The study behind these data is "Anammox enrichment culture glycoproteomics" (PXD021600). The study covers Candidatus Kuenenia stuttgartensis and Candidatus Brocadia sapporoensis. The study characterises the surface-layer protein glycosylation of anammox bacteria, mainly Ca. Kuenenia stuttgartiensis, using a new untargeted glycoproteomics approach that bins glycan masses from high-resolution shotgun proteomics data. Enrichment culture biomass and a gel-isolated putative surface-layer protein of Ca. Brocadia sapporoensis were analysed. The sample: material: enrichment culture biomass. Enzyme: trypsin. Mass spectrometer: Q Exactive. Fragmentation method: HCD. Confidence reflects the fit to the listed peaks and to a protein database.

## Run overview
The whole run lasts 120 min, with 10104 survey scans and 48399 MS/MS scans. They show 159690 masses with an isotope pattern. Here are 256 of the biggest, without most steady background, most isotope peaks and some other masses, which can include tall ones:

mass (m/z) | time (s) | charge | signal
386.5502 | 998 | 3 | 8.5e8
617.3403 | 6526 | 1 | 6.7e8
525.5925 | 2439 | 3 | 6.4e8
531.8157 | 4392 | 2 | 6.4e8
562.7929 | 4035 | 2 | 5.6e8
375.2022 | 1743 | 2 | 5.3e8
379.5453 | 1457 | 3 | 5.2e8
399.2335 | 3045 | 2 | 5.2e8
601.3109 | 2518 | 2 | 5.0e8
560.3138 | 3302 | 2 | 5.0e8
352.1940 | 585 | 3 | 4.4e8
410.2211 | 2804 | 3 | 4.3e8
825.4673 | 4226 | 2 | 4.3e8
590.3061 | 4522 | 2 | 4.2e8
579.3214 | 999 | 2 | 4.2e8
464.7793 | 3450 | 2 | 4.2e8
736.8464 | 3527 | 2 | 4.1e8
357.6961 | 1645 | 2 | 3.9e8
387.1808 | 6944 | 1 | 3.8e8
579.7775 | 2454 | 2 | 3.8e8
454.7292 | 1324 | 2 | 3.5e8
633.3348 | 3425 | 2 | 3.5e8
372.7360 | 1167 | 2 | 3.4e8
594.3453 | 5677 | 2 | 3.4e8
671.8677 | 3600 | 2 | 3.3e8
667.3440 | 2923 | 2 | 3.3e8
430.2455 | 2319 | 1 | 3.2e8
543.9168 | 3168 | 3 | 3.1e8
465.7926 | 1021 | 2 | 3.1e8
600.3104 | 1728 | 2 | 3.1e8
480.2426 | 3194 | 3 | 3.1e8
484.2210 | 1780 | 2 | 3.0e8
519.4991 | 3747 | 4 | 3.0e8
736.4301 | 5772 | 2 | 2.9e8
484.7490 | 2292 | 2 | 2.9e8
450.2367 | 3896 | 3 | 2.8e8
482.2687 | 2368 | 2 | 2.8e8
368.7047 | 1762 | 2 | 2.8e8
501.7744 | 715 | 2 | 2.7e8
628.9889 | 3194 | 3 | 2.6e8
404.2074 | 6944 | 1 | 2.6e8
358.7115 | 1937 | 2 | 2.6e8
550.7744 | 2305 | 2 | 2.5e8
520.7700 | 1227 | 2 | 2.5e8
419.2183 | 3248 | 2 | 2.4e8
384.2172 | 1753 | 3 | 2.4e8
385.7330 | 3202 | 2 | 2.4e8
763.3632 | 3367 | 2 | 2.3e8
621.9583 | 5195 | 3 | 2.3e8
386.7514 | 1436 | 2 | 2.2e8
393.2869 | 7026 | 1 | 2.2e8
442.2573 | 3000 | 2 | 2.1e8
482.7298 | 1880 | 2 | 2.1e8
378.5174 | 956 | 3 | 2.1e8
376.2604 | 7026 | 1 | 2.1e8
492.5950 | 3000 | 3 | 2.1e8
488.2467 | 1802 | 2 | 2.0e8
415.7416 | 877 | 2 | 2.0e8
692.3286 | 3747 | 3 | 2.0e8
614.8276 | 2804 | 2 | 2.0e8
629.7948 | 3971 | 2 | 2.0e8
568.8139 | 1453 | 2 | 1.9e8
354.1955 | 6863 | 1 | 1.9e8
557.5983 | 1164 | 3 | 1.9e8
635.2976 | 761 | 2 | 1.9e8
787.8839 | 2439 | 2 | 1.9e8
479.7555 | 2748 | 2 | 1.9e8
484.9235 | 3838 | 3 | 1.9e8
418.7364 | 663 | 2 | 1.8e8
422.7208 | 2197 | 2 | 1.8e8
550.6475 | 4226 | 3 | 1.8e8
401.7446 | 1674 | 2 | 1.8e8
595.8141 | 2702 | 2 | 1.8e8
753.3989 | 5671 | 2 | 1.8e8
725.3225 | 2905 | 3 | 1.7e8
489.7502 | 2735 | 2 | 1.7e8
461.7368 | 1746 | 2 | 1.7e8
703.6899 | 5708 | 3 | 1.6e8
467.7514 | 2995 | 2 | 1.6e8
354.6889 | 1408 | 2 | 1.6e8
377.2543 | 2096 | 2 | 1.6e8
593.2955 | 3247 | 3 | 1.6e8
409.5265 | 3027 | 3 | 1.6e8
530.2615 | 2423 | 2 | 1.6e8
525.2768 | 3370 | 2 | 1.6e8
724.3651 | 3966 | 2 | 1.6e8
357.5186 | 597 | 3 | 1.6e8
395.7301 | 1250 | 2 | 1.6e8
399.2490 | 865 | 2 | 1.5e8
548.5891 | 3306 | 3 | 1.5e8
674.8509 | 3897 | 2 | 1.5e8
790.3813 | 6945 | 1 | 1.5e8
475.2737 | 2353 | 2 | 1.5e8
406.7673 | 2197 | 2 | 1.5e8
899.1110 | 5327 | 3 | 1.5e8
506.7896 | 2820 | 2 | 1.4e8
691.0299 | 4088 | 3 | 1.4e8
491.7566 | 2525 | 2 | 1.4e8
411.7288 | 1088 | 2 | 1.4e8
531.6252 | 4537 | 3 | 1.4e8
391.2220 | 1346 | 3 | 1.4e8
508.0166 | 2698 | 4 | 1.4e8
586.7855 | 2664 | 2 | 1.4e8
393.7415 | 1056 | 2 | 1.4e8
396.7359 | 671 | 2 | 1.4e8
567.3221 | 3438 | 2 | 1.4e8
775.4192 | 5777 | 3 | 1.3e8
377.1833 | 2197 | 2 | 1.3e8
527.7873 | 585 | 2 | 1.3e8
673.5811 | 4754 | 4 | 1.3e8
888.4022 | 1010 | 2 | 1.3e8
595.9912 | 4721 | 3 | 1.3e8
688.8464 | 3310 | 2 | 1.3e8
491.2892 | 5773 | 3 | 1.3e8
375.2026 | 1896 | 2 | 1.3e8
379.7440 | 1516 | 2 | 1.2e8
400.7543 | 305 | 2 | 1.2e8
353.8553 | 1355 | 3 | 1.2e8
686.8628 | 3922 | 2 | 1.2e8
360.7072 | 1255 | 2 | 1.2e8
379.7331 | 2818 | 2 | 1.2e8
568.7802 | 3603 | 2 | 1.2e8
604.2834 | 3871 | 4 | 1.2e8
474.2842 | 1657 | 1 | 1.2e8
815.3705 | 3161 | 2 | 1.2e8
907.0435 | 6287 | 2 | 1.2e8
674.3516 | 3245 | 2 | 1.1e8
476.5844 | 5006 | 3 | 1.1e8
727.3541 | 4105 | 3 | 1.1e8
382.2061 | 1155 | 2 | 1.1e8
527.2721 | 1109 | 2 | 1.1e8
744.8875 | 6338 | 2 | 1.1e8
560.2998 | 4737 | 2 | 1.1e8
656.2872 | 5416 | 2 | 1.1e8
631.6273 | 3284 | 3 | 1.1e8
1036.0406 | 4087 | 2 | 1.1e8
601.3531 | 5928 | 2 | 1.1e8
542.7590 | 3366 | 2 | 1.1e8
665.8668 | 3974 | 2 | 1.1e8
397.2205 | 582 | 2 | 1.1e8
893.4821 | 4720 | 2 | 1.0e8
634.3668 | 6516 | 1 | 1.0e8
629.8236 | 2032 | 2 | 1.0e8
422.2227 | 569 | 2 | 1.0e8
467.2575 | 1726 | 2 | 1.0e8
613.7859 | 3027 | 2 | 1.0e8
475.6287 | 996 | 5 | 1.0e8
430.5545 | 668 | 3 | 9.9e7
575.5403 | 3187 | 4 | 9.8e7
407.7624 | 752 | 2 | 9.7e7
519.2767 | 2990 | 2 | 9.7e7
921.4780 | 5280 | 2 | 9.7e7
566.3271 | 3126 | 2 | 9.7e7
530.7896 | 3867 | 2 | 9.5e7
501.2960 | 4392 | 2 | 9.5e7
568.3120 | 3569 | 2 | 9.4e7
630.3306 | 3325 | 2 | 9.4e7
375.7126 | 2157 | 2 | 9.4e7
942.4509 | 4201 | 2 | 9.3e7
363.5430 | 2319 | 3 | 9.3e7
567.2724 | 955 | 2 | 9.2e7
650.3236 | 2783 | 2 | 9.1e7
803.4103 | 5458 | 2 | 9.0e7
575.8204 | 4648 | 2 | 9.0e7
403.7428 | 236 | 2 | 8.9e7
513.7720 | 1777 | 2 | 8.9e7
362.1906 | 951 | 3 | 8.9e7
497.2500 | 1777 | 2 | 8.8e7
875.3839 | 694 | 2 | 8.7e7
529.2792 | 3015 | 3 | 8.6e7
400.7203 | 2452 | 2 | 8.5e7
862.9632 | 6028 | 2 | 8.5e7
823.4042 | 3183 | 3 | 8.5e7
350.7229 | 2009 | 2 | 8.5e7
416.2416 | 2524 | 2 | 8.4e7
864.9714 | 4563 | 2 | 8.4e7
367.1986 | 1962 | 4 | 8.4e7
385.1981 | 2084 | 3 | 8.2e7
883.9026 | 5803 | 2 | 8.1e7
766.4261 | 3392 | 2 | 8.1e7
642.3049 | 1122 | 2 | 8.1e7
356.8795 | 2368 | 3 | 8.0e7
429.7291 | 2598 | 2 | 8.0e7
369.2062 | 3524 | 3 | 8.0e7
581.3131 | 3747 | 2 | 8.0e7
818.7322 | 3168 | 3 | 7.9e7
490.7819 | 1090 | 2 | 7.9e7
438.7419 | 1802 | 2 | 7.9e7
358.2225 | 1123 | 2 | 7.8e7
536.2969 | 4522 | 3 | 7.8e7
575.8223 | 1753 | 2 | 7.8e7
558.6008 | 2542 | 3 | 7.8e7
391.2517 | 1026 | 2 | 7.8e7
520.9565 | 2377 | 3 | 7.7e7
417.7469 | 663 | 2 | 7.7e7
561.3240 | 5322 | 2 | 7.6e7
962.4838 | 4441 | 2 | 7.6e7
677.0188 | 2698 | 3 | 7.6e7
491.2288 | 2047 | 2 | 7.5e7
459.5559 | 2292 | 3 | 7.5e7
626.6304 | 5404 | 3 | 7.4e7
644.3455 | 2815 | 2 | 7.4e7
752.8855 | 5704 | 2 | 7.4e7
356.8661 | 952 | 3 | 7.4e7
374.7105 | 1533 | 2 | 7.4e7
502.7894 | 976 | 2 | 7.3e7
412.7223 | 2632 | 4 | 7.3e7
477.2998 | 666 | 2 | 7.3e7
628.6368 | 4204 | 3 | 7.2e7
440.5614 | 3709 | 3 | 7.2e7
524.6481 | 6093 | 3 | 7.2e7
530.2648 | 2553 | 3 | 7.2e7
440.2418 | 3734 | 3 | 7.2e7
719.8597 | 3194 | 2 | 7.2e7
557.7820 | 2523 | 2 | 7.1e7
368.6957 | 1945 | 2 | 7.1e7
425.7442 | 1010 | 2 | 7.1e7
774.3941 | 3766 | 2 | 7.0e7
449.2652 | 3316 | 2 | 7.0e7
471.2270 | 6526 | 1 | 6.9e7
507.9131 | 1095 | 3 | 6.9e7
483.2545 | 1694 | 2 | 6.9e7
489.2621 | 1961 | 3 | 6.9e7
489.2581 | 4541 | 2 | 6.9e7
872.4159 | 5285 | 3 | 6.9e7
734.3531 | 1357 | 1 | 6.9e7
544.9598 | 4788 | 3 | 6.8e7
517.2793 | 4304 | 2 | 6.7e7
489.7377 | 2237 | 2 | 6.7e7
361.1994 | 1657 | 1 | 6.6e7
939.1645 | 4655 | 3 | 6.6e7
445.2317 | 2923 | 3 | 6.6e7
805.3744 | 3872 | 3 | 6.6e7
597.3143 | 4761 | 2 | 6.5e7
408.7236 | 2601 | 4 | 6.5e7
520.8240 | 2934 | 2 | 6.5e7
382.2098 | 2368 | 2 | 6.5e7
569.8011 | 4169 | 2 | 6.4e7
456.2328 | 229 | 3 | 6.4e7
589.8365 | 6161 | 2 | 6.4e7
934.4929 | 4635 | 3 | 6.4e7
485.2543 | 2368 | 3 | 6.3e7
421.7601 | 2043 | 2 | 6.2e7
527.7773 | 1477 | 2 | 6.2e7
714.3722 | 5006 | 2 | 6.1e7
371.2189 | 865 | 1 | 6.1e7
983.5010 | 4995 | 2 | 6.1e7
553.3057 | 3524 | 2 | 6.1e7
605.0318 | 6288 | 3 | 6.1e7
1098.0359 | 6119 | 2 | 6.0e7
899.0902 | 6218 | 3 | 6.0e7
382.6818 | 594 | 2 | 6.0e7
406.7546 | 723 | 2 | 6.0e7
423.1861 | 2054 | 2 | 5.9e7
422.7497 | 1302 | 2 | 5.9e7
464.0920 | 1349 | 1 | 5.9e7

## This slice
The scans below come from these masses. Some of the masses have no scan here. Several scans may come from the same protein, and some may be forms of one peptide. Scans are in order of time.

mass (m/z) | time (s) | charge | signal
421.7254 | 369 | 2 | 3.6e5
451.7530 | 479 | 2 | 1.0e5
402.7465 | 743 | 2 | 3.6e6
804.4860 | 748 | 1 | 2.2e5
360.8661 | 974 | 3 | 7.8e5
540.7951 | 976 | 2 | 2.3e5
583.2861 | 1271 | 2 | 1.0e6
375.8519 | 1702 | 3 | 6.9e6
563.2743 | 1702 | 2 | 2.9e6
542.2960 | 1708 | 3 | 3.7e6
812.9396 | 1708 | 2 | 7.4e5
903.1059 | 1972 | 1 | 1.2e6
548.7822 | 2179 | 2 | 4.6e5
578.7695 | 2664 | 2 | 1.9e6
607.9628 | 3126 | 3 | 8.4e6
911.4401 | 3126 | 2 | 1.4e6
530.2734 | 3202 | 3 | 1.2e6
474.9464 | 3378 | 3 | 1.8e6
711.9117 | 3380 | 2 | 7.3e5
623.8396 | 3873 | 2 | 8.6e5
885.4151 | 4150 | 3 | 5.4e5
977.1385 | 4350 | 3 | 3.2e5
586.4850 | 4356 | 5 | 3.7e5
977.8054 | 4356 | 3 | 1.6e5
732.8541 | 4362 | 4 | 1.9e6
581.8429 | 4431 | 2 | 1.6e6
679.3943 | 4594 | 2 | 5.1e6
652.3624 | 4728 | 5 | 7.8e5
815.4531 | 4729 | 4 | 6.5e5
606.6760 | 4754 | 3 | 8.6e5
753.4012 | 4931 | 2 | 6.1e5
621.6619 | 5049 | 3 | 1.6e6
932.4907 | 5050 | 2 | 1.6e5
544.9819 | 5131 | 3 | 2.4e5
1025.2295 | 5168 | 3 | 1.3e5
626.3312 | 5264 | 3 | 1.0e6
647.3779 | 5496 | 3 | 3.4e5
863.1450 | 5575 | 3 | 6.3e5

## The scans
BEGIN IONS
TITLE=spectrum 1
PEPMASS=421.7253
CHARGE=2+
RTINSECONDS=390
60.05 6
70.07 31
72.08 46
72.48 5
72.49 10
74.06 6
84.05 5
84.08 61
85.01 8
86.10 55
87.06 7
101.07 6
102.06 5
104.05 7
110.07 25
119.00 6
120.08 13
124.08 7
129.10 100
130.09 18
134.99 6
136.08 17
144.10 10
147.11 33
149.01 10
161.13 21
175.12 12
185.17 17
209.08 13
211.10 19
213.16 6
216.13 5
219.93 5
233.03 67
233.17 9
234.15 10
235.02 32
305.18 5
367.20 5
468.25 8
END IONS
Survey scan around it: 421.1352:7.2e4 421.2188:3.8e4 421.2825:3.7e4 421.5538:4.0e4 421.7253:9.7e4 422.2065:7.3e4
Peaks accounted for: 147.11 y1 +K; 367.20 y3 +GY; 129.10 y1-H2O; 130.09 y1-NH3; 84.05 Imm-E-H2O; 84.08 Imm-K-NH3; 102.06 Imm-E; 120.08 Imm-F; 136.08 Imm-Y
Top hit: AKEFGYK
Match confidence: leaning, 80%
Other possibilities: anything else (doubtful, 20%)

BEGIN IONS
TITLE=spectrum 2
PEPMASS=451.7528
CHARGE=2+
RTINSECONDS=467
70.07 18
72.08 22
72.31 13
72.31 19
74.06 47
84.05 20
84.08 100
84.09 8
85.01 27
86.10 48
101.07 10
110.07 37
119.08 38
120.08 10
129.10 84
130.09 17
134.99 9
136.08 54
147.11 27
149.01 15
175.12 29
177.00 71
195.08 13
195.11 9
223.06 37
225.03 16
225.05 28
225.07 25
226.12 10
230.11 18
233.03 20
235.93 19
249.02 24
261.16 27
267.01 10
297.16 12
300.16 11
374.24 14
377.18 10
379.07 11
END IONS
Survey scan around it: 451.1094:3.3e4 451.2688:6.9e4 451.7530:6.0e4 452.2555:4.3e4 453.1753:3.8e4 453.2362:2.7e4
Peaks accounted for: 147.11 y1 +K; 261.16 y2 +N; 374.24 y3 +I; 230.11 b2 +TQ; 129.10 y1-H2O; 130.09 y1-NH3; 74.06 a1; 300.16 internal-EAV; 72.08 Imm-V; 84.05 Imm-E-H2O; 84.08 Imm-K-NH3; 86.10 Imm-L/I; 101.07 Imm-Q
Top hit: TQEAVINK
Match confidence: fairly confident, 90%

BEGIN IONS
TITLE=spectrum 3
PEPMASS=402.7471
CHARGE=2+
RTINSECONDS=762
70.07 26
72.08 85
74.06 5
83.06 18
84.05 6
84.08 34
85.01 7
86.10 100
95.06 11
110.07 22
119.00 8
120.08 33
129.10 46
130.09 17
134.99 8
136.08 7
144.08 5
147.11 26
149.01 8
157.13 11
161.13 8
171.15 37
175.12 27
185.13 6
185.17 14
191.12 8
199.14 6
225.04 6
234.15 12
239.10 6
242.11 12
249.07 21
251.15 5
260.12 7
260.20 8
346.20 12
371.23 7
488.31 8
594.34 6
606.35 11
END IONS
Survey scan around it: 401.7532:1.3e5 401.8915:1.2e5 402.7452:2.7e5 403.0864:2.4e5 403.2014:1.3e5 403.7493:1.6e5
Peaks accounted for: 147.11 y1 +K; 234.15 y2 +S; 606.35 y6; 199.14 b2 +VV; 129.10 y1-H2O; 130.09 y1-NH3; 251.15 y5-H2O++; 171.15 a2; 157.13 internal-AL-CO; 185.13 internal-AL; 242.11 internal-STA-H2O; 260.12 internal-STA; 72.08 Imm-V; 74.06 Imm-T; 84.08 Imm-K-NH3; 86.10 Imm-L/I
Top hit: VVSTALSK
Match confidence: fairly confident, 90%

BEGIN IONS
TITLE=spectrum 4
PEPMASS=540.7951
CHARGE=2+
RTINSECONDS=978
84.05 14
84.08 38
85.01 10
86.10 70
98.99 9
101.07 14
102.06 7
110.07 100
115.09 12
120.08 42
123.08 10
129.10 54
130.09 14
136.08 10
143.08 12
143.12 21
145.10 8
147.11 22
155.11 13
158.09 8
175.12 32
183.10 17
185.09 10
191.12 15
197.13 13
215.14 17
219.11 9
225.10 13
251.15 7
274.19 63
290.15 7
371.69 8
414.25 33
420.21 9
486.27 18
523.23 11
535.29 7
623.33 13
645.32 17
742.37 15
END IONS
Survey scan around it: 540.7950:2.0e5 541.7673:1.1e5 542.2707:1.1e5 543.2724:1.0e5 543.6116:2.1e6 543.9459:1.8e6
Peaks accounted for: 175.12 y1 +R; 274.19 y2 +V; 486.27 y4 +PD; 623.33 y5 +H; 143.08 b2 +AA; 158.09 y1-NH3; 115.09 a2; 86.10 Imm-L/I; 110.07 Imm-H
Top hit: AATTLHPDVR
Match confidence: confident, 99%

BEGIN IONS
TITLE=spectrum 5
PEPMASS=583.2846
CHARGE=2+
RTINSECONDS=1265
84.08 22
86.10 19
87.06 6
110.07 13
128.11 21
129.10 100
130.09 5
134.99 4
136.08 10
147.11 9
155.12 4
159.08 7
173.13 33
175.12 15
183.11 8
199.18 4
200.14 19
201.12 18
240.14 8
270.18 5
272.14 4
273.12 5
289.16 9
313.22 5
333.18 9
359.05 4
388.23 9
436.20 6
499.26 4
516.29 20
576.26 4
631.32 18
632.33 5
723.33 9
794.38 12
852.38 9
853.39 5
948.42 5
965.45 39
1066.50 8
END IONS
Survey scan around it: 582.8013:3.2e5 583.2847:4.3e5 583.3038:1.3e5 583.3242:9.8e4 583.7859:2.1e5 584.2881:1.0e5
Peaks accounted for: 175.12 y1 +R; 289.16 y2 +N; 388.23 y3 +V; 516.29 y4 +Q; 631.32 y5 +D; 794.38 y6 +Y; 965.45 y8 +GN; 1066.50 y9 +T; 201.12 b2 +VT; 272.14 y2-NH3; 499.26 y4-NH3; 948.42 y8-NH3; 183.11 b2-H2O; 240.14 b3-H2O; 173.13 a2; 159.08 internal-TG; 87.06 Imm-N; 136.08 Imm-Y
Top hit: VTGNYDQVNR
Match confidence: confident, 99%

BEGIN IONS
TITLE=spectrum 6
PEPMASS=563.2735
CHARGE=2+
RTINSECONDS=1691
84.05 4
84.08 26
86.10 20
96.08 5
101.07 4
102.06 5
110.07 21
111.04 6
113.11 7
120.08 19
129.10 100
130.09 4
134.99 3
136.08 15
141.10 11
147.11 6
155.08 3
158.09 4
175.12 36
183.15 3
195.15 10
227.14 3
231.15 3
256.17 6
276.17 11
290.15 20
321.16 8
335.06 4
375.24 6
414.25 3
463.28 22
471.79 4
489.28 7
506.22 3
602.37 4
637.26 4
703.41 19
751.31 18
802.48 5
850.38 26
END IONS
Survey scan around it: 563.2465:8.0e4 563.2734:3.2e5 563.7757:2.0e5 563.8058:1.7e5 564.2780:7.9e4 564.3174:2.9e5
Peaks accounted for: 175.12 y1 +R; 290.15 y2 +D; 506.22 y4 +TD; 637.26 y5 +M; 751.31 y6 +N; 850.38 y7 +V; 276.17 b2 +FK; 375.24 b3 +V; 489.28 b4 +N; 158.09 y1-NH3; 84.08 Imm-K-NH3; 120.08 Imm-F
Top hit: FKVNMTDDR
Match confidence: confident, 99%

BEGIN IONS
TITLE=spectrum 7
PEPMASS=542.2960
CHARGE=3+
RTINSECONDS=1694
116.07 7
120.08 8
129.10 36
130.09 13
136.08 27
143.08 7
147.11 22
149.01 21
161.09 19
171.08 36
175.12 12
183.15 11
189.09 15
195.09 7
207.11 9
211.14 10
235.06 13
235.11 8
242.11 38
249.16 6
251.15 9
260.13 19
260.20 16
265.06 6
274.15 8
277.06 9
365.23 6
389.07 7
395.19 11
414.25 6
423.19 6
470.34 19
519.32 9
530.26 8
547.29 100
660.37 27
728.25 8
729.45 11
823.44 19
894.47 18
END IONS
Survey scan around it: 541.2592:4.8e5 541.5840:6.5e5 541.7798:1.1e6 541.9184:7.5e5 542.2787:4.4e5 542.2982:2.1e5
Peaks accounted for: 147.11 y1 +K; 519.32 y5; 729.45 y7 +PI; 365.23 y7++; 251.15 b2 +LH; 129.10 y1-H2O; 130.09 y1-NH3
Top hit: LHGAQASGSSPITTAVK
Match confidence: fairly confident, 90%

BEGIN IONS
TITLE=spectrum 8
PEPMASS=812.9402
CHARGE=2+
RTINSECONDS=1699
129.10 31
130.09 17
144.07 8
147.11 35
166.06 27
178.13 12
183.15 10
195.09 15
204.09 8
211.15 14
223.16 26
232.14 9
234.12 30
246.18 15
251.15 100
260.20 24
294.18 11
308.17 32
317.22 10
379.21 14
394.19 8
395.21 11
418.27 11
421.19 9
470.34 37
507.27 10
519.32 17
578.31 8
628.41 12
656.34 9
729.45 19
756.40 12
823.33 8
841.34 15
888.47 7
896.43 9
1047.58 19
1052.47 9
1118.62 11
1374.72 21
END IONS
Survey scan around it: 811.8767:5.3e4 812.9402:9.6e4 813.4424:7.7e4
The same neutral mass as scan 7, at another charge and at about the same time. Recurring here: scan 7's b2, y1, y5 and y7.
Peaks accounted for: 147.11 y1 +K; 246.18 y2 +V; 317.22 y3 +A; 418.27 y4 +T; 519.32 y5 +T; 729.45 y7 +PI; 1047.58 y11; 1118.62 y12 +A; 1374.72 y15 +GAQ; 756.40 y16++ +H; 251.15 b2 +LH; 308.17 b3 +G; 379.21 b4 +A; 507.27 b5 +Q; 578.31 b6 +A; 896.43 b10; 129.10 y1-H2O; 130.09 y1-NH3; 223.16 a2; 183.15 internal-PI-CO; 195.09 internal-HG; 211.15 internal-PI; 394.19 internal-HGAQ
Top hit: LHGAQASGSSPITTAVK
Match confidence: confident, 99%

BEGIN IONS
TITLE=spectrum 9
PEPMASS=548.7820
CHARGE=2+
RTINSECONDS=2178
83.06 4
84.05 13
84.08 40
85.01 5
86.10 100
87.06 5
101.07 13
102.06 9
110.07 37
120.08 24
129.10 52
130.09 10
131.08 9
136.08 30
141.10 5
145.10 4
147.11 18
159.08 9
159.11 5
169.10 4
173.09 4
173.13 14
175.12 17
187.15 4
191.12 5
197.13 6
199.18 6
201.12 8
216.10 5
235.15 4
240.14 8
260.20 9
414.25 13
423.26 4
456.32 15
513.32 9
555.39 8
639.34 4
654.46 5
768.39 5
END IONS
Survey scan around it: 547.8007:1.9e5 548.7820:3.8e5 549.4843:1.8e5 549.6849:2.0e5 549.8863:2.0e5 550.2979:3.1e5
Peaks accounted for: 147.11 y1 +K; 260.20 y2 +L; 423.26 y3 +Y; 639.34 y5 +TD; 201.12 b2 +LS; 129.10 y1-H2O; 130.09 y1-NH3; 173.13 a2; 84.05 Imm-E-H2O; 84.08 Imm-K-NH3; 86.10 Imm-L/I; 101.07 Imm-Q; 102.06 Imm-E; 136.08 Imm-Y
Top hit: LSQETDYLK
Match confidence: confident, 99%

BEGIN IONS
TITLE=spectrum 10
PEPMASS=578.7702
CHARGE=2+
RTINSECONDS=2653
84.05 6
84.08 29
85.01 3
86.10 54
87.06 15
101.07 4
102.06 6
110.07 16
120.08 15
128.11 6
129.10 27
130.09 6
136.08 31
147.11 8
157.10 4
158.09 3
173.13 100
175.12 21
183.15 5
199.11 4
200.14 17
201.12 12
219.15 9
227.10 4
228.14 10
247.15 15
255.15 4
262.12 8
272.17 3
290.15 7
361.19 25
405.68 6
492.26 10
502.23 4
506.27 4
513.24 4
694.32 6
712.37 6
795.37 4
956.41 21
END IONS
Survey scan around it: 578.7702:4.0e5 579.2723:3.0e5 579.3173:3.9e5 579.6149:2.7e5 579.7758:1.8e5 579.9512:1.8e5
Peaks accounted for: no assignments
Top hit: unidentified

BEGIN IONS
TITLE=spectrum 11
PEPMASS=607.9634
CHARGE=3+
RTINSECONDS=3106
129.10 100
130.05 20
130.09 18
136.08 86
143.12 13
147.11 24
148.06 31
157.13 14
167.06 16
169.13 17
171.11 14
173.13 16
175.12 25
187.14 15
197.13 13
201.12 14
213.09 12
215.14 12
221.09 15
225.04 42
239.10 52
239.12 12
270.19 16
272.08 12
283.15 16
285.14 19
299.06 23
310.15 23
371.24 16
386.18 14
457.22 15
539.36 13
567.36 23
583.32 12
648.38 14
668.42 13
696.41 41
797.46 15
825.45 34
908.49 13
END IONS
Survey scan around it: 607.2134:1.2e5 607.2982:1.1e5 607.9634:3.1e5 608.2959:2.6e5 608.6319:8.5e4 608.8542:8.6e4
Peaks accounted for: 148.06 y1 +E; 215.14 b2 +LT; 371.24 b3 +R; 567.36 b5 +PV; 696.41 b6 +E; 825.45 b7 +E; 130.05 y1-H2O; 197.13 b2-H2O; 908.49 b8-H2O; 187.14 a2; 797.46 a7; 310.15 internal-ATH; 386.18 internal-THF; 457.22 internal-ATHF; 136.08 Imm-Y
Top hit: LTRPVEETEATHFYE
Match confidence: fairly confident, 90%

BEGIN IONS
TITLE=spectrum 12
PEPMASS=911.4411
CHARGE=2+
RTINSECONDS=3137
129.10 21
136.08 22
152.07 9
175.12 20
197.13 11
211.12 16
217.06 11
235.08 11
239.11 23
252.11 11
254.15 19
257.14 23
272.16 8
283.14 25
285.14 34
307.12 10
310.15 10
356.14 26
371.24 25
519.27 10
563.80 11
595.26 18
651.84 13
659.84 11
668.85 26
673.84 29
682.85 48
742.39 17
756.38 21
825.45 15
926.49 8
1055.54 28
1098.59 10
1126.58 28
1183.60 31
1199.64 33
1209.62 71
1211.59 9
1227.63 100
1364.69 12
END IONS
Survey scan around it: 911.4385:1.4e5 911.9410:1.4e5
Peaks accounted for: 595.26 y4; 371.24 b3 +LTR; 825.45 b7; 926.49 b8 +T; 1055.54 b9 +E; 1126.58 b10 +A; 563.80 b10++; 1227.63 b11 +T; 1364.69 b12 +H; 682.85 b12++; 756.38 b13++ +F; 197.13 b2-H2O; 519.27 b9-H2O++; 1209.62 b11-H2O; 673.84 b12-H2O++; 1098.59 a10; 1199.64 a11; 211.12 internal-TH-CO; 239.11 internal-TH; 257.14 internal-HF-CO; 285.14 internal-HF; 310.15 internal-ATH; 136.08 Imm-Y
Top hit: LTRPVEETEATHFYE
Match confidence: confident, 99%

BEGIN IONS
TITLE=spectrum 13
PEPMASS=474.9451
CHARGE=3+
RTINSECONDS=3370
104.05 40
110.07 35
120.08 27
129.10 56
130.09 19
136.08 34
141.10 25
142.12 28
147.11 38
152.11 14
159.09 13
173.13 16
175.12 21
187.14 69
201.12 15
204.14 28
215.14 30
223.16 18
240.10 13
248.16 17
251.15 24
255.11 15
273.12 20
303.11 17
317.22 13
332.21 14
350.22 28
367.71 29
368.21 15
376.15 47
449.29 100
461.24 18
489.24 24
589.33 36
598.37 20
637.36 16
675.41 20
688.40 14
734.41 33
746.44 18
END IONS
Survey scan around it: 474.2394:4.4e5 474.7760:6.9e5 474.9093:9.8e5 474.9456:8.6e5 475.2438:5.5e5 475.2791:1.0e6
Peaks accounted for: 147.11 y1 +K; 248.16 y2 +T; 675.41 y7; 746.44 y8 +A; 251.15 b2 +HI; 350.22 b3 +V; 449.29 b4 +V; 129.10 y1-H2O; 130.09 y1-NH3; 332.21 b3-H2O; 223.16 a2; 273.12 internal-AGGS; 104.05 Imm-M; 110.07 Imm-H
Top hit: HIVVPMAGGSLITK
Match confidence: confident, 99%

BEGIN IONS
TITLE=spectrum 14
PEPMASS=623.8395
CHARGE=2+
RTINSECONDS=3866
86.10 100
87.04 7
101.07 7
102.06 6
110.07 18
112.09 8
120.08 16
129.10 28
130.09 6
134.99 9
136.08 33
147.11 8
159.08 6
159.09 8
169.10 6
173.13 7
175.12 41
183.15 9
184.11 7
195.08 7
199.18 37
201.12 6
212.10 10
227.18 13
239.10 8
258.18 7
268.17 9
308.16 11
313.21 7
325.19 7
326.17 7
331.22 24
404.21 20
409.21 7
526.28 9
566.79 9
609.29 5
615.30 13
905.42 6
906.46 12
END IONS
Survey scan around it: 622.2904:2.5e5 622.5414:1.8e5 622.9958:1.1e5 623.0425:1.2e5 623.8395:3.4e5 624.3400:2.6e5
Peaks accounted for: 147.11 y1 +K; 409.21 y3 +FD; 609.29 y5 +AE; 906.46 y8 +PSL; 227.18 b2 +II; 129.10 y1-H2O; 130.09 y1-NH3; 199.18 a2; 325.19 internal-INP; 86.10 Imm-L/I; 102.06 Imm-E; 120.08 Imm-F
Top hit: IINPSLAEFDK
Match confidence: confident, 99%

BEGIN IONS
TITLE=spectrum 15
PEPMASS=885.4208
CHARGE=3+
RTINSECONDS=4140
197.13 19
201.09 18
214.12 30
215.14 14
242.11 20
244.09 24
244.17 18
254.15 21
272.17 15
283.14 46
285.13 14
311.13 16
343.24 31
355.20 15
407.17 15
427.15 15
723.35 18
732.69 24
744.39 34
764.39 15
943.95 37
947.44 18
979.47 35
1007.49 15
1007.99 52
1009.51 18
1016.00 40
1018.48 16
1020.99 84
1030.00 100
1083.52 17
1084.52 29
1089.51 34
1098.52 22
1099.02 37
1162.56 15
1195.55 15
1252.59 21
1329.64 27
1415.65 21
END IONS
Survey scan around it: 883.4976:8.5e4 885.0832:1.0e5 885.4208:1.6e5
Peaks accounted for: 214.12 b2 +VN; 764.39 b13++; 943.95 b16++ +ETE; 979.47 b17++ +A; 1030.00 b18++ +T; 1098.52 b19++ +H; 1020.99 b18-H2O++; 1089.51 b19-H2O++; 1099.02 b19++ M+1
Top hit: VNMTDDRLTRPVEETEATHFYE isolated at M+1
Match confidence: fairly confident, 85%
Other possibilities: anything else (doubtful, 15%)

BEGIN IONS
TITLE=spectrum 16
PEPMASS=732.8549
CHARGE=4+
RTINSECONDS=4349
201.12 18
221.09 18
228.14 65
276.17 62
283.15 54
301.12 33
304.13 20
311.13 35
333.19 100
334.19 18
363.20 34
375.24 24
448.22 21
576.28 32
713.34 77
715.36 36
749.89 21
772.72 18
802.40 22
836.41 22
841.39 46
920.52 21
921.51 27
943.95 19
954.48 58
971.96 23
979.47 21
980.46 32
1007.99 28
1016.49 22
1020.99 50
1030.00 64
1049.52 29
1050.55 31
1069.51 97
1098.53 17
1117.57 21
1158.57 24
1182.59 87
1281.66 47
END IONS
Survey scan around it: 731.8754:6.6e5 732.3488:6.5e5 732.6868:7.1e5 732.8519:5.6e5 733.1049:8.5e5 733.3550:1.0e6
Peaks accounted for: 311.13 y2 +YE; 276.17 b2 +FK; 375.24 b3 +V; 836.41 b7; 1007.99 b17-H2O++; 1158.57 b20-H2O++
Top hit: FKVNMTDDRLTRPVEETEATHFYE
Match confidence: tentative, 60%
Other possibilities: anything else (tentative, 40%)

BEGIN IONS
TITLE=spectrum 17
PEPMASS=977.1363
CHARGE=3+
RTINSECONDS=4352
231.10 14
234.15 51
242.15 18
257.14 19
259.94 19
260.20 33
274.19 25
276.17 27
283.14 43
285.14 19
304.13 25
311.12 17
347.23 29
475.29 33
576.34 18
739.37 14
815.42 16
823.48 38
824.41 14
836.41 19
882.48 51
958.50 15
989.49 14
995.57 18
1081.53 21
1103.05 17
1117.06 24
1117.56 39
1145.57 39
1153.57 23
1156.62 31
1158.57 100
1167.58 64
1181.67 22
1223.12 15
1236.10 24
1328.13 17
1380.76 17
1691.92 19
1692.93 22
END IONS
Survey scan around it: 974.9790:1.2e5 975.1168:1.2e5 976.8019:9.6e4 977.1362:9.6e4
Peaks accounted for: 311.12 y2 +YE; 989.49 y16++; 276.17 b2 +FK; 836.41 b7; 739.37 b12++; 1081.53 b18++; 1117.06 b19++ +A; 1167.58 b20++ +T; 1236.10 b21++ +H; 1158.57 b20-H2O++; 1117.56 b19++ M+1
Top hit: FKVNMTDDRLTRPVEETEATHFYE isolated at M+1
Match confidence: fairly confident, 90%

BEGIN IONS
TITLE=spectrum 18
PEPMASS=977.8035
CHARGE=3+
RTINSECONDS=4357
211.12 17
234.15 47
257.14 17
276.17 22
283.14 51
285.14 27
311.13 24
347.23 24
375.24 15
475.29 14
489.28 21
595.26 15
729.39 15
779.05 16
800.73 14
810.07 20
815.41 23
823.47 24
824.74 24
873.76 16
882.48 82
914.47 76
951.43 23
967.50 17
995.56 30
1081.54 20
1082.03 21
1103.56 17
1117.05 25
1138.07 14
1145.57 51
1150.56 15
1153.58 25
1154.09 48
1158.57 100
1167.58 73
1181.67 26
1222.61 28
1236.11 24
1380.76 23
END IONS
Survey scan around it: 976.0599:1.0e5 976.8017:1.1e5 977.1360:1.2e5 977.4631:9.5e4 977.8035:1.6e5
Peaks accounted for: 311.13 y2 +YE; 595.26 y4 +HF; 276.17 b2 +FK; 375.24 b3 +V; 489.28 b4 +N; 951.43 b8; 1081.54 b18++; 1117.05 b19++ +A; 1167.58 b20++ +T; 1236.11 b21++ +H; 1158.57 b20-H2O++
Top hit: FKVNMTDDRLTRPVEETEATHFYE isolated at M+3
Match confidence: fairly confident, 90%

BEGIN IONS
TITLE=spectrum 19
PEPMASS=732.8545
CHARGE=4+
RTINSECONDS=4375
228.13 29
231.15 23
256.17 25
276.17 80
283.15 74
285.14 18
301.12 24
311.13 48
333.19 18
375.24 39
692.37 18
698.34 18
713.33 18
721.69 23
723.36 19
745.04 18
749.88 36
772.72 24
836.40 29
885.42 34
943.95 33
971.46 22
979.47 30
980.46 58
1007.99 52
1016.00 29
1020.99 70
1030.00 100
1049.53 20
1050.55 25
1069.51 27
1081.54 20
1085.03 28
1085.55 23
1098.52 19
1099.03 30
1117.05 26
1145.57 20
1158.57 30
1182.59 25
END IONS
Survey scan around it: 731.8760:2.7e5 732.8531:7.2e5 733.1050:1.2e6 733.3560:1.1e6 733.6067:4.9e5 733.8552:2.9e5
Peaks accounted for: 311.13 y2 +YE; 698.34 y17+++; 276.17 b2 +FK; 375.24 b3 +V; 836.40 b7; 1081.54 b18++; 1117.05 b19++ +A; 745.04 b19+++; 1007.99 b17-H2O++; 1158.57 b20-H2O++
Top hit: FKVNMTDDRLTRPVEETEATHFYE
Match confidence: fairly confident, 90%

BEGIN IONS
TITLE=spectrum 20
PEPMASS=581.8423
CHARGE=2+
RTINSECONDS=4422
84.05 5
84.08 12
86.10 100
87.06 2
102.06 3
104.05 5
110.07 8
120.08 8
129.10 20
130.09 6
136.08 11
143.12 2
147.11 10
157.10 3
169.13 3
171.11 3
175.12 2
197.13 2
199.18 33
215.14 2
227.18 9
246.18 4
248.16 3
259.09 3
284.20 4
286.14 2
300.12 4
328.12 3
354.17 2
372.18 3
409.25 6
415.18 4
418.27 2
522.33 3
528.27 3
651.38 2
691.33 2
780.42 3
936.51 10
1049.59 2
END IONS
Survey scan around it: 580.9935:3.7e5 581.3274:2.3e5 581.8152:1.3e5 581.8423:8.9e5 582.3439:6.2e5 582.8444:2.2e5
Peaks accounted for: 147.11 y1 +K; 246.18 y2 +V; 409.25 y3 +Y; 522.33 y4 +L; 651.38 y5 +E; 780.42 y6 +E; 936.51 y8 +GV; 1049.59 y9 +L; 227.18 b2 +IL; 284.20 b3 +G; 129.10 y1-H2O; 130.09 y1-NH3; 199.18 a2; 143.12 internal-LG-CO; 157.10 internal-GV; 171.11 internal-LG; 259.09 internal-EE; 286.14 internal-GVE; 354.17 internal-EEL-H2O; 372.18 internal-EEL; 415.18 internal-GVEE; 84.05 Imm-E-H2O; 84.08 Imm-K-NH3; 86.10 Imm-L/I; 102.06 Imm-E; 136.08 Imm-Y
Top hit: ILGVEELYVK
Match confidence: confident, 99%

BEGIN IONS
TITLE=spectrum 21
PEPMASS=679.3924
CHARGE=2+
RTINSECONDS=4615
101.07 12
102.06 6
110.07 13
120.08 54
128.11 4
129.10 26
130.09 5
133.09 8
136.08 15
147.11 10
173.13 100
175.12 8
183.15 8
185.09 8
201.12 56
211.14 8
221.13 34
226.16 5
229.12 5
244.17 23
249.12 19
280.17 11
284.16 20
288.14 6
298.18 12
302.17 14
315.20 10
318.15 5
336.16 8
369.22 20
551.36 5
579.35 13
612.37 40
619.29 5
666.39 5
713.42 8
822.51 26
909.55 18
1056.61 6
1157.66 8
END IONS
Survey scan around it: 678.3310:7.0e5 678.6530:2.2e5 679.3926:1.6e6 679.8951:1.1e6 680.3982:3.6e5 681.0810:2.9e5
Peaks accounted for: 147.11 y1 +K; 244.17 y2 +P; 315.20 y3 +A; 612.37 y6 +PSL; 822.51 y8 +PL; 909.55 y9 +S; 1056.61 y10 +F; 1157.66 y11 +T; 201.12 b2 +TV; 302.17 b3 +T; 129.10 y1-H2O; 130.09 y1-NH3; 226.16 y2-H2O; 298.18 y3-NH3; 284.16 b3-H2O; 173.13 a2; 183.15 internal-PL-CO; 185.09 internal-SP; 211.14 internal-PL; 221.13 internal-TF-CO; 249.12 internal-TF; 318.15 internal-TFS-H2O; 336.16 internal-TFS; 369.22 internal-PSLA; 579.35 internal-PLPSLA; 120.08 Imm-F
Top hit: TVTFSPLPSLAPK
Match confidence: confident, 99%

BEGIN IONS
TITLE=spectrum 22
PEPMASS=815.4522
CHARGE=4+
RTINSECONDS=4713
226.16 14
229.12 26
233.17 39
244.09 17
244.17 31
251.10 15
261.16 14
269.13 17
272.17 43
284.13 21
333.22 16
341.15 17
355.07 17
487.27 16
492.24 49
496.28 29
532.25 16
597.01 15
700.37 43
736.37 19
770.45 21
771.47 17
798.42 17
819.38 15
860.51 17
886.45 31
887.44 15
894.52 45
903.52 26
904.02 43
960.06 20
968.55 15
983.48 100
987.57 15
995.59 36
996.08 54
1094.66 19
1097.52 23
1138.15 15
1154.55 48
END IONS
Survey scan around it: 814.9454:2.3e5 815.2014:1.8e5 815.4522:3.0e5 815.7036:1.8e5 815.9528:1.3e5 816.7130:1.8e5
Peaks accounted for: 333.22 y3 +SVK; 496.28 y4 +Y; 700.37 y6 +GF; 983.48 y9 +PAD; 492.24 y9++; 1097.52 y10 +N; 1154.55 y11 +G; 770.45 b7; 1094.66 b10 +PVK; 903.52 b17++; 960.06 b18++ +I; 995.59 b19++ +A; 894.52 b17-H2O++; 226.16 internal-KP; 244.09 internal-ADG; 251.10 internal-YS; 269.13 internal-GNP; 284.13 internal-PAD; 341.15 internal-PADG; 904.02 b17++ M+1; 996.08 b19++ M+1
Top hit: GKTDVIRPVKPNTIAQSIAIGNPADGFYSVK isolated at M+2
Match confidence: fairly confident, 90%

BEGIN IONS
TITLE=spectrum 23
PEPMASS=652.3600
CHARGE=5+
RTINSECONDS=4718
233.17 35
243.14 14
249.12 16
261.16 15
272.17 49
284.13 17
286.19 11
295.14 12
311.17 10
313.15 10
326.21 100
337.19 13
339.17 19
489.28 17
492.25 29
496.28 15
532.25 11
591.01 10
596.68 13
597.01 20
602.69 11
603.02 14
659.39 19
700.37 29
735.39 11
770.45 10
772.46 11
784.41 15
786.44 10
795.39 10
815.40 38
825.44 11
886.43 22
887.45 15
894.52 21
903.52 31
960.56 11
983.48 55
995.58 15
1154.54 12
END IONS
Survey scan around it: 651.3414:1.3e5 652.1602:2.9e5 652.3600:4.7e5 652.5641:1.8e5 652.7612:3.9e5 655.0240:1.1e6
Peaks accounted for: 496.28 y4; 700.37 y6 +GF; 815.40 y7 +D; 886.43 y8 +A; 983.48 y9 +P; 492.25 y9++; 1154.54 y11 +GN; 770.45 b7; 903.52 b17++; 602.69 b17+++; 995.58 b19++ +IA; 894.52 b17-H2O++; 284.13 internal-PAD; 295.14 internal-PNT-H2O; 313.15 internal-PNT; 603.02 b17+++ M+1
Top hit: GKTDVIRPVKPNTIAQSIAIGNPADGFYSVK isolated at M+1
Match confidence: tentative, 55%
Other possibilities: GKTDVIRPVKPNTIAQSIAIGN[Deamidated]PADGFYSVK (doubtful, 20%); GKTDVIRPVKPN[Deamidated]TIAQSIAIGNPADGFYSVK (doubtful, 10%); anything else (doubtful, 15%)

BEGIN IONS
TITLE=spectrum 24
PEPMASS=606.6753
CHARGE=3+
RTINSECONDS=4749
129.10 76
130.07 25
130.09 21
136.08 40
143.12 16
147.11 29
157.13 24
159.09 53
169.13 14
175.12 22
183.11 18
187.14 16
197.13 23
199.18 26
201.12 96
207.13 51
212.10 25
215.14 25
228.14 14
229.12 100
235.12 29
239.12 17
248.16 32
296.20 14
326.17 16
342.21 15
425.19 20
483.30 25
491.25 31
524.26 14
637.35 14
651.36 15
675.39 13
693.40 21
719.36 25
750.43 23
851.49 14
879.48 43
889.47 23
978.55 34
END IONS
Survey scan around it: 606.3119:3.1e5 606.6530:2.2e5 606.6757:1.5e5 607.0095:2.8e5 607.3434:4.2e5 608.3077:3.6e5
Peaks accounted for: 147.11 y1 +K; 248.16 y2 +T; 491.25 y5 +GAD; 719.36 y7 +ID; 889.47 y9 +GL; 129.10 y1-H2O; 130.09 y1-NH3; 296.20 b3-NH3; 157.13 a2
Top hit: AIKEFVQLGLIDGADTK
Match confidence: fairly confident, 90%

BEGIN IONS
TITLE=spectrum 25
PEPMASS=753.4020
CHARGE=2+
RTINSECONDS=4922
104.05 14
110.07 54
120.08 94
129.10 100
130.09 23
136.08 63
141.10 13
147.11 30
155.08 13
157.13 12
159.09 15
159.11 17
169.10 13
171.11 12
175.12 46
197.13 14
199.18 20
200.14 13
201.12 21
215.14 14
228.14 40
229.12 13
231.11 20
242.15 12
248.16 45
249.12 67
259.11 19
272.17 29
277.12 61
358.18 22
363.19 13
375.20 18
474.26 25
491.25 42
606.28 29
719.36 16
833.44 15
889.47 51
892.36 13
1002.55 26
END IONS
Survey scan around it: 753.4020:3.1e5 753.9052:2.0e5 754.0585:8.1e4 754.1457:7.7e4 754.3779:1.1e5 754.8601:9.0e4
Relative to scan 24, this peptide measures about 312.21 Da lighter. Recurring here: scan 24's y1, y2, y5, y7 and y9.
Peaks accounted for: 147.11 y1 +K; 248.16 y2 +T; 363.19 y3 +D; 491.25 y5 +GA; 606.28 y6 +D; 719.36 y7 +I; 889.47 y9 +GL; 1002.55 y10 +L; 277.12 b2 +EF; 129.10 y1-H2O; 130.09 y1-NH3; 259.11 b2-H2O; 358.18 b3-H2O; 249.12 a2; 171.11 internal-LG; 200.14 internal-VQ-CO; 201.12 internal-ID-CO; 228.14 internal-VQ; 229.12 internal-ID; 242.15 internal-QL; 375.20 internal-FVQ; 120.08 Imm-F
Top hit: EFVQLGLIDGADTK
Match confidence: confident, 99%

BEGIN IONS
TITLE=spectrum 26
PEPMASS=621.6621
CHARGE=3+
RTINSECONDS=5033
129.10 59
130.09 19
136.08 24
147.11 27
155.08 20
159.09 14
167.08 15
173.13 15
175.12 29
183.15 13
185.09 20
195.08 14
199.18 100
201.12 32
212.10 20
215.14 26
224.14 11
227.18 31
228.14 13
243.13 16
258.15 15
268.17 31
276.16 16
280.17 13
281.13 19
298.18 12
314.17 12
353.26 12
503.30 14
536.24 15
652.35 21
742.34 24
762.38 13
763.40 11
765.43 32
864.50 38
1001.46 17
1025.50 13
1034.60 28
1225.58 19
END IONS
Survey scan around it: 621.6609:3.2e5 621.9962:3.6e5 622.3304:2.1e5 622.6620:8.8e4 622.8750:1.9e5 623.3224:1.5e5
Relative to scan 14, this peptide measures about 616.30 Da heavier. Shared peaks include scan 14's b2 and y1. Moved by the same mass: that scan's y3 to 1025.50 (y8 here), y5 to 1225.58 (y10 here).
Peaks accounted for: 147.11 y1 +K; 276.16 y2 +E; 536.24 y4 +ME; 763.40 y6 +KV; 1025.50 y8 +FD; 1225.58 y10 +AE; 227.18 b2 +II; 129.10 y1-H2O; 130.09 y1-NH3; 258.15 y2-H2O; 199.18 a2; 280.17 internal-PSL-H2O; 298.18 internal-PSL; 314.17 internal-LAE
Top hit: IINPSLAEFDKVMEEK
Match confidence: fairly confident, 90%

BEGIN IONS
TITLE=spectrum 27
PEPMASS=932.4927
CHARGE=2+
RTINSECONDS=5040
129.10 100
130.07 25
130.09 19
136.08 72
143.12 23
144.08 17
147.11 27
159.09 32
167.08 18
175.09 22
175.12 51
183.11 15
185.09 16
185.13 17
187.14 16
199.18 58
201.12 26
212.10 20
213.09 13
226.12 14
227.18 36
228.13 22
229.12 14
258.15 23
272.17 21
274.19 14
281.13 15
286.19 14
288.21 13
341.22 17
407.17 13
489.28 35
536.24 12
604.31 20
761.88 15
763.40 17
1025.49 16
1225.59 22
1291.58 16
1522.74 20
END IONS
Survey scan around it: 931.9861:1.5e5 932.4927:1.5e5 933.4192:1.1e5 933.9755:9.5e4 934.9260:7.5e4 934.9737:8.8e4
Peaks accounted for: 147.11 y1 +K; 536.24 y4 +MEE; 763.40 y6 +KV; 1025.49 y8 +FD; 1225.59 y10 +AE; 1522.74 y13 +PSL; 761.88 y13++; 227.18 b2 +II; 341.22 b3 +N; 129.10 y1-H2O; 130.09 y1-NH3; 258.15 y2-H2O; 199.18 a2
Top hit: IINPSLAEFDKVMEEK isolated at M+1
Match confidence: fairly confident, 90%

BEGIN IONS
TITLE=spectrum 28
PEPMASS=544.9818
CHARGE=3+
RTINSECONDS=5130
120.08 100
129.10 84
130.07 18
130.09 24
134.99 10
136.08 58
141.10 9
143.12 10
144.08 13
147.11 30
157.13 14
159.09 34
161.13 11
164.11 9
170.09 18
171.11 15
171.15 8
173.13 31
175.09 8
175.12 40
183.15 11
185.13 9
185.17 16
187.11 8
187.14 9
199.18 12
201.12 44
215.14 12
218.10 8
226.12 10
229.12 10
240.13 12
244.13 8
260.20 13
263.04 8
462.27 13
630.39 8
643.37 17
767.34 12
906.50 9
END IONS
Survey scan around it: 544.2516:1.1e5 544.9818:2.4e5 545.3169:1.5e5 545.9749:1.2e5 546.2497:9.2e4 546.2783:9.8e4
Peaks accounted for: 147.11 y1 +K; 260.20 y2 +L; 630.39 y6; 906.50 y8 +EF; 171.11 b2 +LG; 129.10 y1-H2O; 130.09 y1-NH3; 143.12 a2; 226.12 internal-GVS-H2O; 244.13 internal-GVS; 120.08 Imm-F
Top hit: LGVSIEKEFGELALK
Match confidence: fairly confident, 90%

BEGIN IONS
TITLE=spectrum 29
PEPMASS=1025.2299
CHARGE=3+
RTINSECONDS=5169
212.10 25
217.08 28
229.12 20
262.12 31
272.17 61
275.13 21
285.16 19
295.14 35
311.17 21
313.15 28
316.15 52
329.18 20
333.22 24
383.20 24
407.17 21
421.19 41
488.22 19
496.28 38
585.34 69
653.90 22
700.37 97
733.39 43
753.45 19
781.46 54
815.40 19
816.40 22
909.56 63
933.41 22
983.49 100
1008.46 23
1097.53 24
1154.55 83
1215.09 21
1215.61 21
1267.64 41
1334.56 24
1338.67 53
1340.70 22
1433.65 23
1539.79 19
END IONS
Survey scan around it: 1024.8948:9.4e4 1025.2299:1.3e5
Peaks accounted for: 333.22 y3 +SVK; 496.28 y4 +Y; 700.37 y6 +GF; 815.40 y7 +D; 983.49 y9 +PA; 1097.53 y10 +N; 1154.55 y11 +G; 1267.64 y12 +I; 1338.67 y13 +A; 217.08 b2 +TD; 316.15 b3 +V; 585.34 b5 +IR; 781.46 b7 +PV; 909.56 b8 +K; 212.10 internal-PN; 285.16 internal-IGN; 295.14 internal-PNT-H2O; 311.17 internal-NTI-H2O; 313.15 internal-PNT; 329.18 internal-NTI; 488.22 internal-PADGF; 816.40 y7 M+1
Top hit: TDVIRPVKPNTIAQSIAIGNPADGFYSVK isolated at M+2
Match confidence: fairly confident, 95%

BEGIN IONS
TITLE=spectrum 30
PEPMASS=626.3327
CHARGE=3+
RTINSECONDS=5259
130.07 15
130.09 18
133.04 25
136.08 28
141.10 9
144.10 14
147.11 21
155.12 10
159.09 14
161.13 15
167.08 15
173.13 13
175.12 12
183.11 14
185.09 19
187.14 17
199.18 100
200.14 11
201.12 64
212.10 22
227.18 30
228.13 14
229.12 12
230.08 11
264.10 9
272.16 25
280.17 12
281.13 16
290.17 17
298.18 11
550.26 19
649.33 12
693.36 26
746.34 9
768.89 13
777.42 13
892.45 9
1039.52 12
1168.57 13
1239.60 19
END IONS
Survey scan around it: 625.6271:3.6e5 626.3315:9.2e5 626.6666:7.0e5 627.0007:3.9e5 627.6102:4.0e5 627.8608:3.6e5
Against scan 26, the neutral mass is about 14.01 Da heavier. The peaks in common include that scan's b2 and y1. Shifted by that mass: that scan's y2 to 290.17, y4 to 550.26, y6 to 777.42, y8 to 1039.52, y10 to 1239.60.
Peaks accounted for: 147.11 y1 +K; 290.17 y2 +E[Methyl]; 550.26 y4 +ME; 649.33 y5 +V; 777.42 y6 +K; 892.45 y7 +D; 1039.52 y8 +F; 1168.57 y9 +E; 1239.60 y10 +A; 768.89 y13++ +PSL; 227.18 b2 +II; 130.09 y1-NH3; 272.16 y2-H2O; 199.18 a2; 167.08 internal-PS-H2O; 173.13 internal-SL-CO; 183.11 internal-SL-H2O; 185.09 internal-PS; 200.14 internal-IN-CO; 201.12 internal-SL; 212.10 internal-NP; 228.13 internal-IN; 280.17 internal-PSL-H2O; 298.18 internal-PSL
Top hit: IINPSLAEFDKVMEE[Methyl]K
Match confidence: fairly confident, 85%
Other possibilities: anything else (doubtful, 15%)

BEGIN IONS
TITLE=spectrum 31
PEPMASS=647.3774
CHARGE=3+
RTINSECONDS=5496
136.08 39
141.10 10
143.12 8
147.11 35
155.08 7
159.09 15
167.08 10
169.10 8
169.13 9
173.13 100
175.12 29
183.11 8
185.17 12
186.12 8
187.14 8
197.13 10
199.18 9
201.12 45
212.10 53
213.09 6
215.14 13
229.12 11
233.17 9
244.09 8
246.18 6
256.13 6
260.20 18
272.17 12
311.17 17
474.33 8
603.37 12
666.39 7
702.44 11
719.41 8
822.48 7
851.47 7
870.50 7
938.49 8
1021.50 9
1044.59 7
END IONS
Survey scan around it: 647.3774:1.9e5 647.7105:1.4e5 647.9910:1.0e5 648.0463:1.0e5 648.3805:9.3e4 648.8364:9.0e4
Peaks accounted for: 147.11 y1 +K; 260.20 y2 +I; 187.14 y3++ +I; 474.33 y4 +T; 603.37 y5 +E; 702.44 y6 +V; 1044.59 y9 +NEV; 870.50 y16++; 201.12 b2 +SL; 183.11 b2-H2O; 173.13 a2; 197.13 internal-TI-H2O; 212.10 internal-PN; 215.14 internal-TI; 229.12 internal-EV; 244.09 internal-NE; 311.17 internal-PNV
Top hit: SLPNVGSLKNEVVETIIK
Match confidence: fairly confident, 90%

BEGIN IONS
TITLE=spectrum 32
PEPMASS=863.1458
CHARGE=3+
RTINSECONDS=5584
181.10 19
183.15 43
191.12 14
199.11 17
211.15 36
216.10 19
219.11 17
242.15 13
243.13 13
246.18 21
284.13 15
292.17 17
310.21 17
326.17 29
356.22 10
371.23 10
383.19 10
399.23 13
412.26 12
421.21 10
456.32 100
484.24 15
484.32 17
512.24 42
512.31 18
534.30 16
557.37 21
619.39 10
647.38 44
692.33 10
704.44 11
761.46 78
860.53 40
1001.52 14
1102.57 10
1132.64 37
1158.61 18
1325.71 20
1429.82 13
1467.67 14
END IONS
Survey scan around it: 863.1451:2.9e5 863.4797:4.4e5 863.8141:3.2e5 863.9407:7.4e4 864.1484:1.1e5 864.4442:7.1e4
Peaks accounted for: 246.18 y2 +VK; 456.32 y4 +PL; 557.37 y5 +T; 704.44 y6 +F; 761.46 y7 +G; 860.53 y8 +V; 1132.64 y11 +GSQ; 1429.82 y14 +PTV; 292.17 b2 +YK; 421.21 b3 +E; 534.30 b4 +L; 647.38 b5 +L; 1158.61 b10; 619.39 a5; 181.10 internal-PT-H2O; 183.15 internal-LP-CO; 199.11 internal-PT; 211.15 internal-LP; 216.10 internal-SQ; 243.13 internal-EL; 284.13 internal-GEP; 310.21 internal-PLV; 326.17 internal-PID; 356.22 internal-ELL; 371.23 internal-KEL; 383.19 internal-PIDG; 484.32 internal-KELL; 512.24 internal-PIDGE
Top hit: YKELLPIDGEPTVGSQVGFTPLVK
Match confidence: confident, 99%

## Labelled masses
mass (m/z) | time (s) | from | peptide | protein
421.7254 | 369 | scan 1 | AKEFGYK (uncertain) | thrC, if the peptide is right
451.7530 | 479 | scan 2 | TQEAVINK | thrC
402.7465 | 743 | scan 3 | VVSTALSK | thrC
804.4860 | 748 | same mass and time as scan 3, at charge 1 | VVSTALSK | thrC
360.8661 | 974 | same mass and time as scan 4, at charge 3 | AATTLHPDVR | CoA activase (Q1Q104)
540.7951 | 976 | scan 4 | AATTLHPDVR | CoA activase (Q1Q104)
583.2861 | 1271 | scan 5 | VTGNYDQVNR | thrC
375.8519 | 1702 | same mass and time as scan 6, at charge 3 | FKVNMTDDR | DUF11 domain-containing protein (Q1Q073)
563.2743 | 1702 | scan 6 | FKVNMTDDR | DUF11 domain-containing protein (Q1Q073)
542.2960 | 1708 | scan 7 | LHGAQASGSSPITTAVK | thrC
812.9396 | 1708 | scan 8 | LHGAQASGSSPITTAVK | thrC
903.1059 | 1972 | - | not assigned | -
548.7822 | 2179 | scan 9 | LSQETDYLK | Uncharacterized protein (A0A6G7GJ72)
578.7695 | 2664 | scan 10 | not assigned | -
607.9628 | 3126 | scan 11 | LTRPVEETEATHFYE | DUF11 domain-containing protein (Q1Q073)
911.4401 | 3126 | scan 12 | LTRPVEETEATHFYE | DUF11 domain-containing protein (Q1Q073)
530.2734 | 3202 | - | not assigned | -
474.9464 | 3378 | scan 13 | HIVVPMAGGSLITK | thrC
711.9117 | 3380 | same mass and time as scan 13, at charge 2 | HIVVPMAGGSLITK | thrC
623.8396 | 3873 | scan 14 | IINPSLAEFDK | thrC
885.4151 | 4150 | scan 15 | VNMTDDRLTRPVEETEATHFYE isolated at M+1 | DUF11 domain-containing protein (Q1Q073)
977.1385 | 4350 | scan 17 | FKVNMTDDRLTRPVEETEATHFYE isolated at M+1 | DUF11 domain-containing protein (Q1Q073)
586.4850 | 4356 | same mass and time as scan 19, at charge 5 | FKVNMTDDRLTRPVEETEATHFYE | DUF11 domain-containing protein (Q1Q073)
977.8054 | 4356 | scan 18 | FKVNMTDDRLTRPVEETEATHFYE isolated at M+3 | DUF11 domain-containing protein (Q1Q073)
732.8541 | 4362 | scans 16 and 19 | FKVNMTDDRLTRPVEETEATHFYE | DUF11 domain-containing protein (Q1Q073)
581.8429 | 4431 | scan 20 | ILGVEELYVK | thrC
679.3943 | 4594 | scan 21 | TVTFSPLPSLAPK | DUF11 domain-containing protein (Q1Q073)
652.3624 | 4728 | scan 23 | GKTDVIRPVKPNTIAQSIAIGNPADGFYSVK isolated at M+1 (modification uncertain) | thrC
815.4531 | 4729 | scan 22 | GKTDVIRPVKPNTIAQSIAIGNPADGFYSVK isolated at M+2 | thrC
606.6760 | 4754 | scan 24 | AIKEFVQLGLIDGADTK | thrC
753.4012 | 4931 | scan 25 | EFVQLGLIDGADTK | thrC
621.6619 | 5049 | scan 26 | IINPSLAEFDKVMEEK | thrC
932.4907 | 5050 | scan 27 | IINPSLAEFDKVMEEK isolated at M+1 | thrC
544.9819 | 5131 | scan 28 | LGVSIEKEFGELALK | CoA activase (Q1Q104)
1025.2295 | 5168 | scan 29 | TDVIRPVKPNTIAQSIAIGNPADGFYSVK isolated at M+2 | thrC
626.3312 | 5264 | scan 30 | IINPSLAEFDKVMEE[Methyl]K | thrC
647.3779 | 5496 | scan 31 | SLPNVGSLKNEVVETIIK | Uncharacterized protein (A0A6G7GJ72)
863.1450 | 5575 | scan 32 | YKELLPIDGEPTVGSQVGFTPLVK | thrC

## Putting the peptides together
- Scans 2, 3, 5, 7, 8, 13, 14, 20, 22, 23, 24, 25, 26, 27, 29, 30 and 32: 13 peptides of Threonine synthase (thrC, Q1PUL7, Kuenenia stuttgartiensis). These scans cover residues 67-90, 97-106, 121-128, 186-195, 239-252, 256-320, 389-396 and 402-417 of its 422 residues. Scan 1 may belong here too.
- Scans 4 and 28: 2 peptides of CoA activase (kuste2937, Q1Q104, Kuenenia stuttgartiensis). These scans cover residues 98-107 and 157-171 of its 1431 residues.
- Scans 6, 11, 12, 15, 17, 18, 19 and 21: 5 peptides of DUF11 domain-containing protein (KsCSTR_05100, Q1Q073, Kuenenia stuttgartiensis). These scans cover residues 493-505 and 524-547 of its 547 residues. Scan 16 may belong here too.
- Scans 9 and 31: 2 peptides of Uncharacterized protein (KsCSTR_02170, A0A6G7GJ72, Kuenenia stuttgartiensis). These scans cover residues 7-24 and 39-47 of its 76 residues.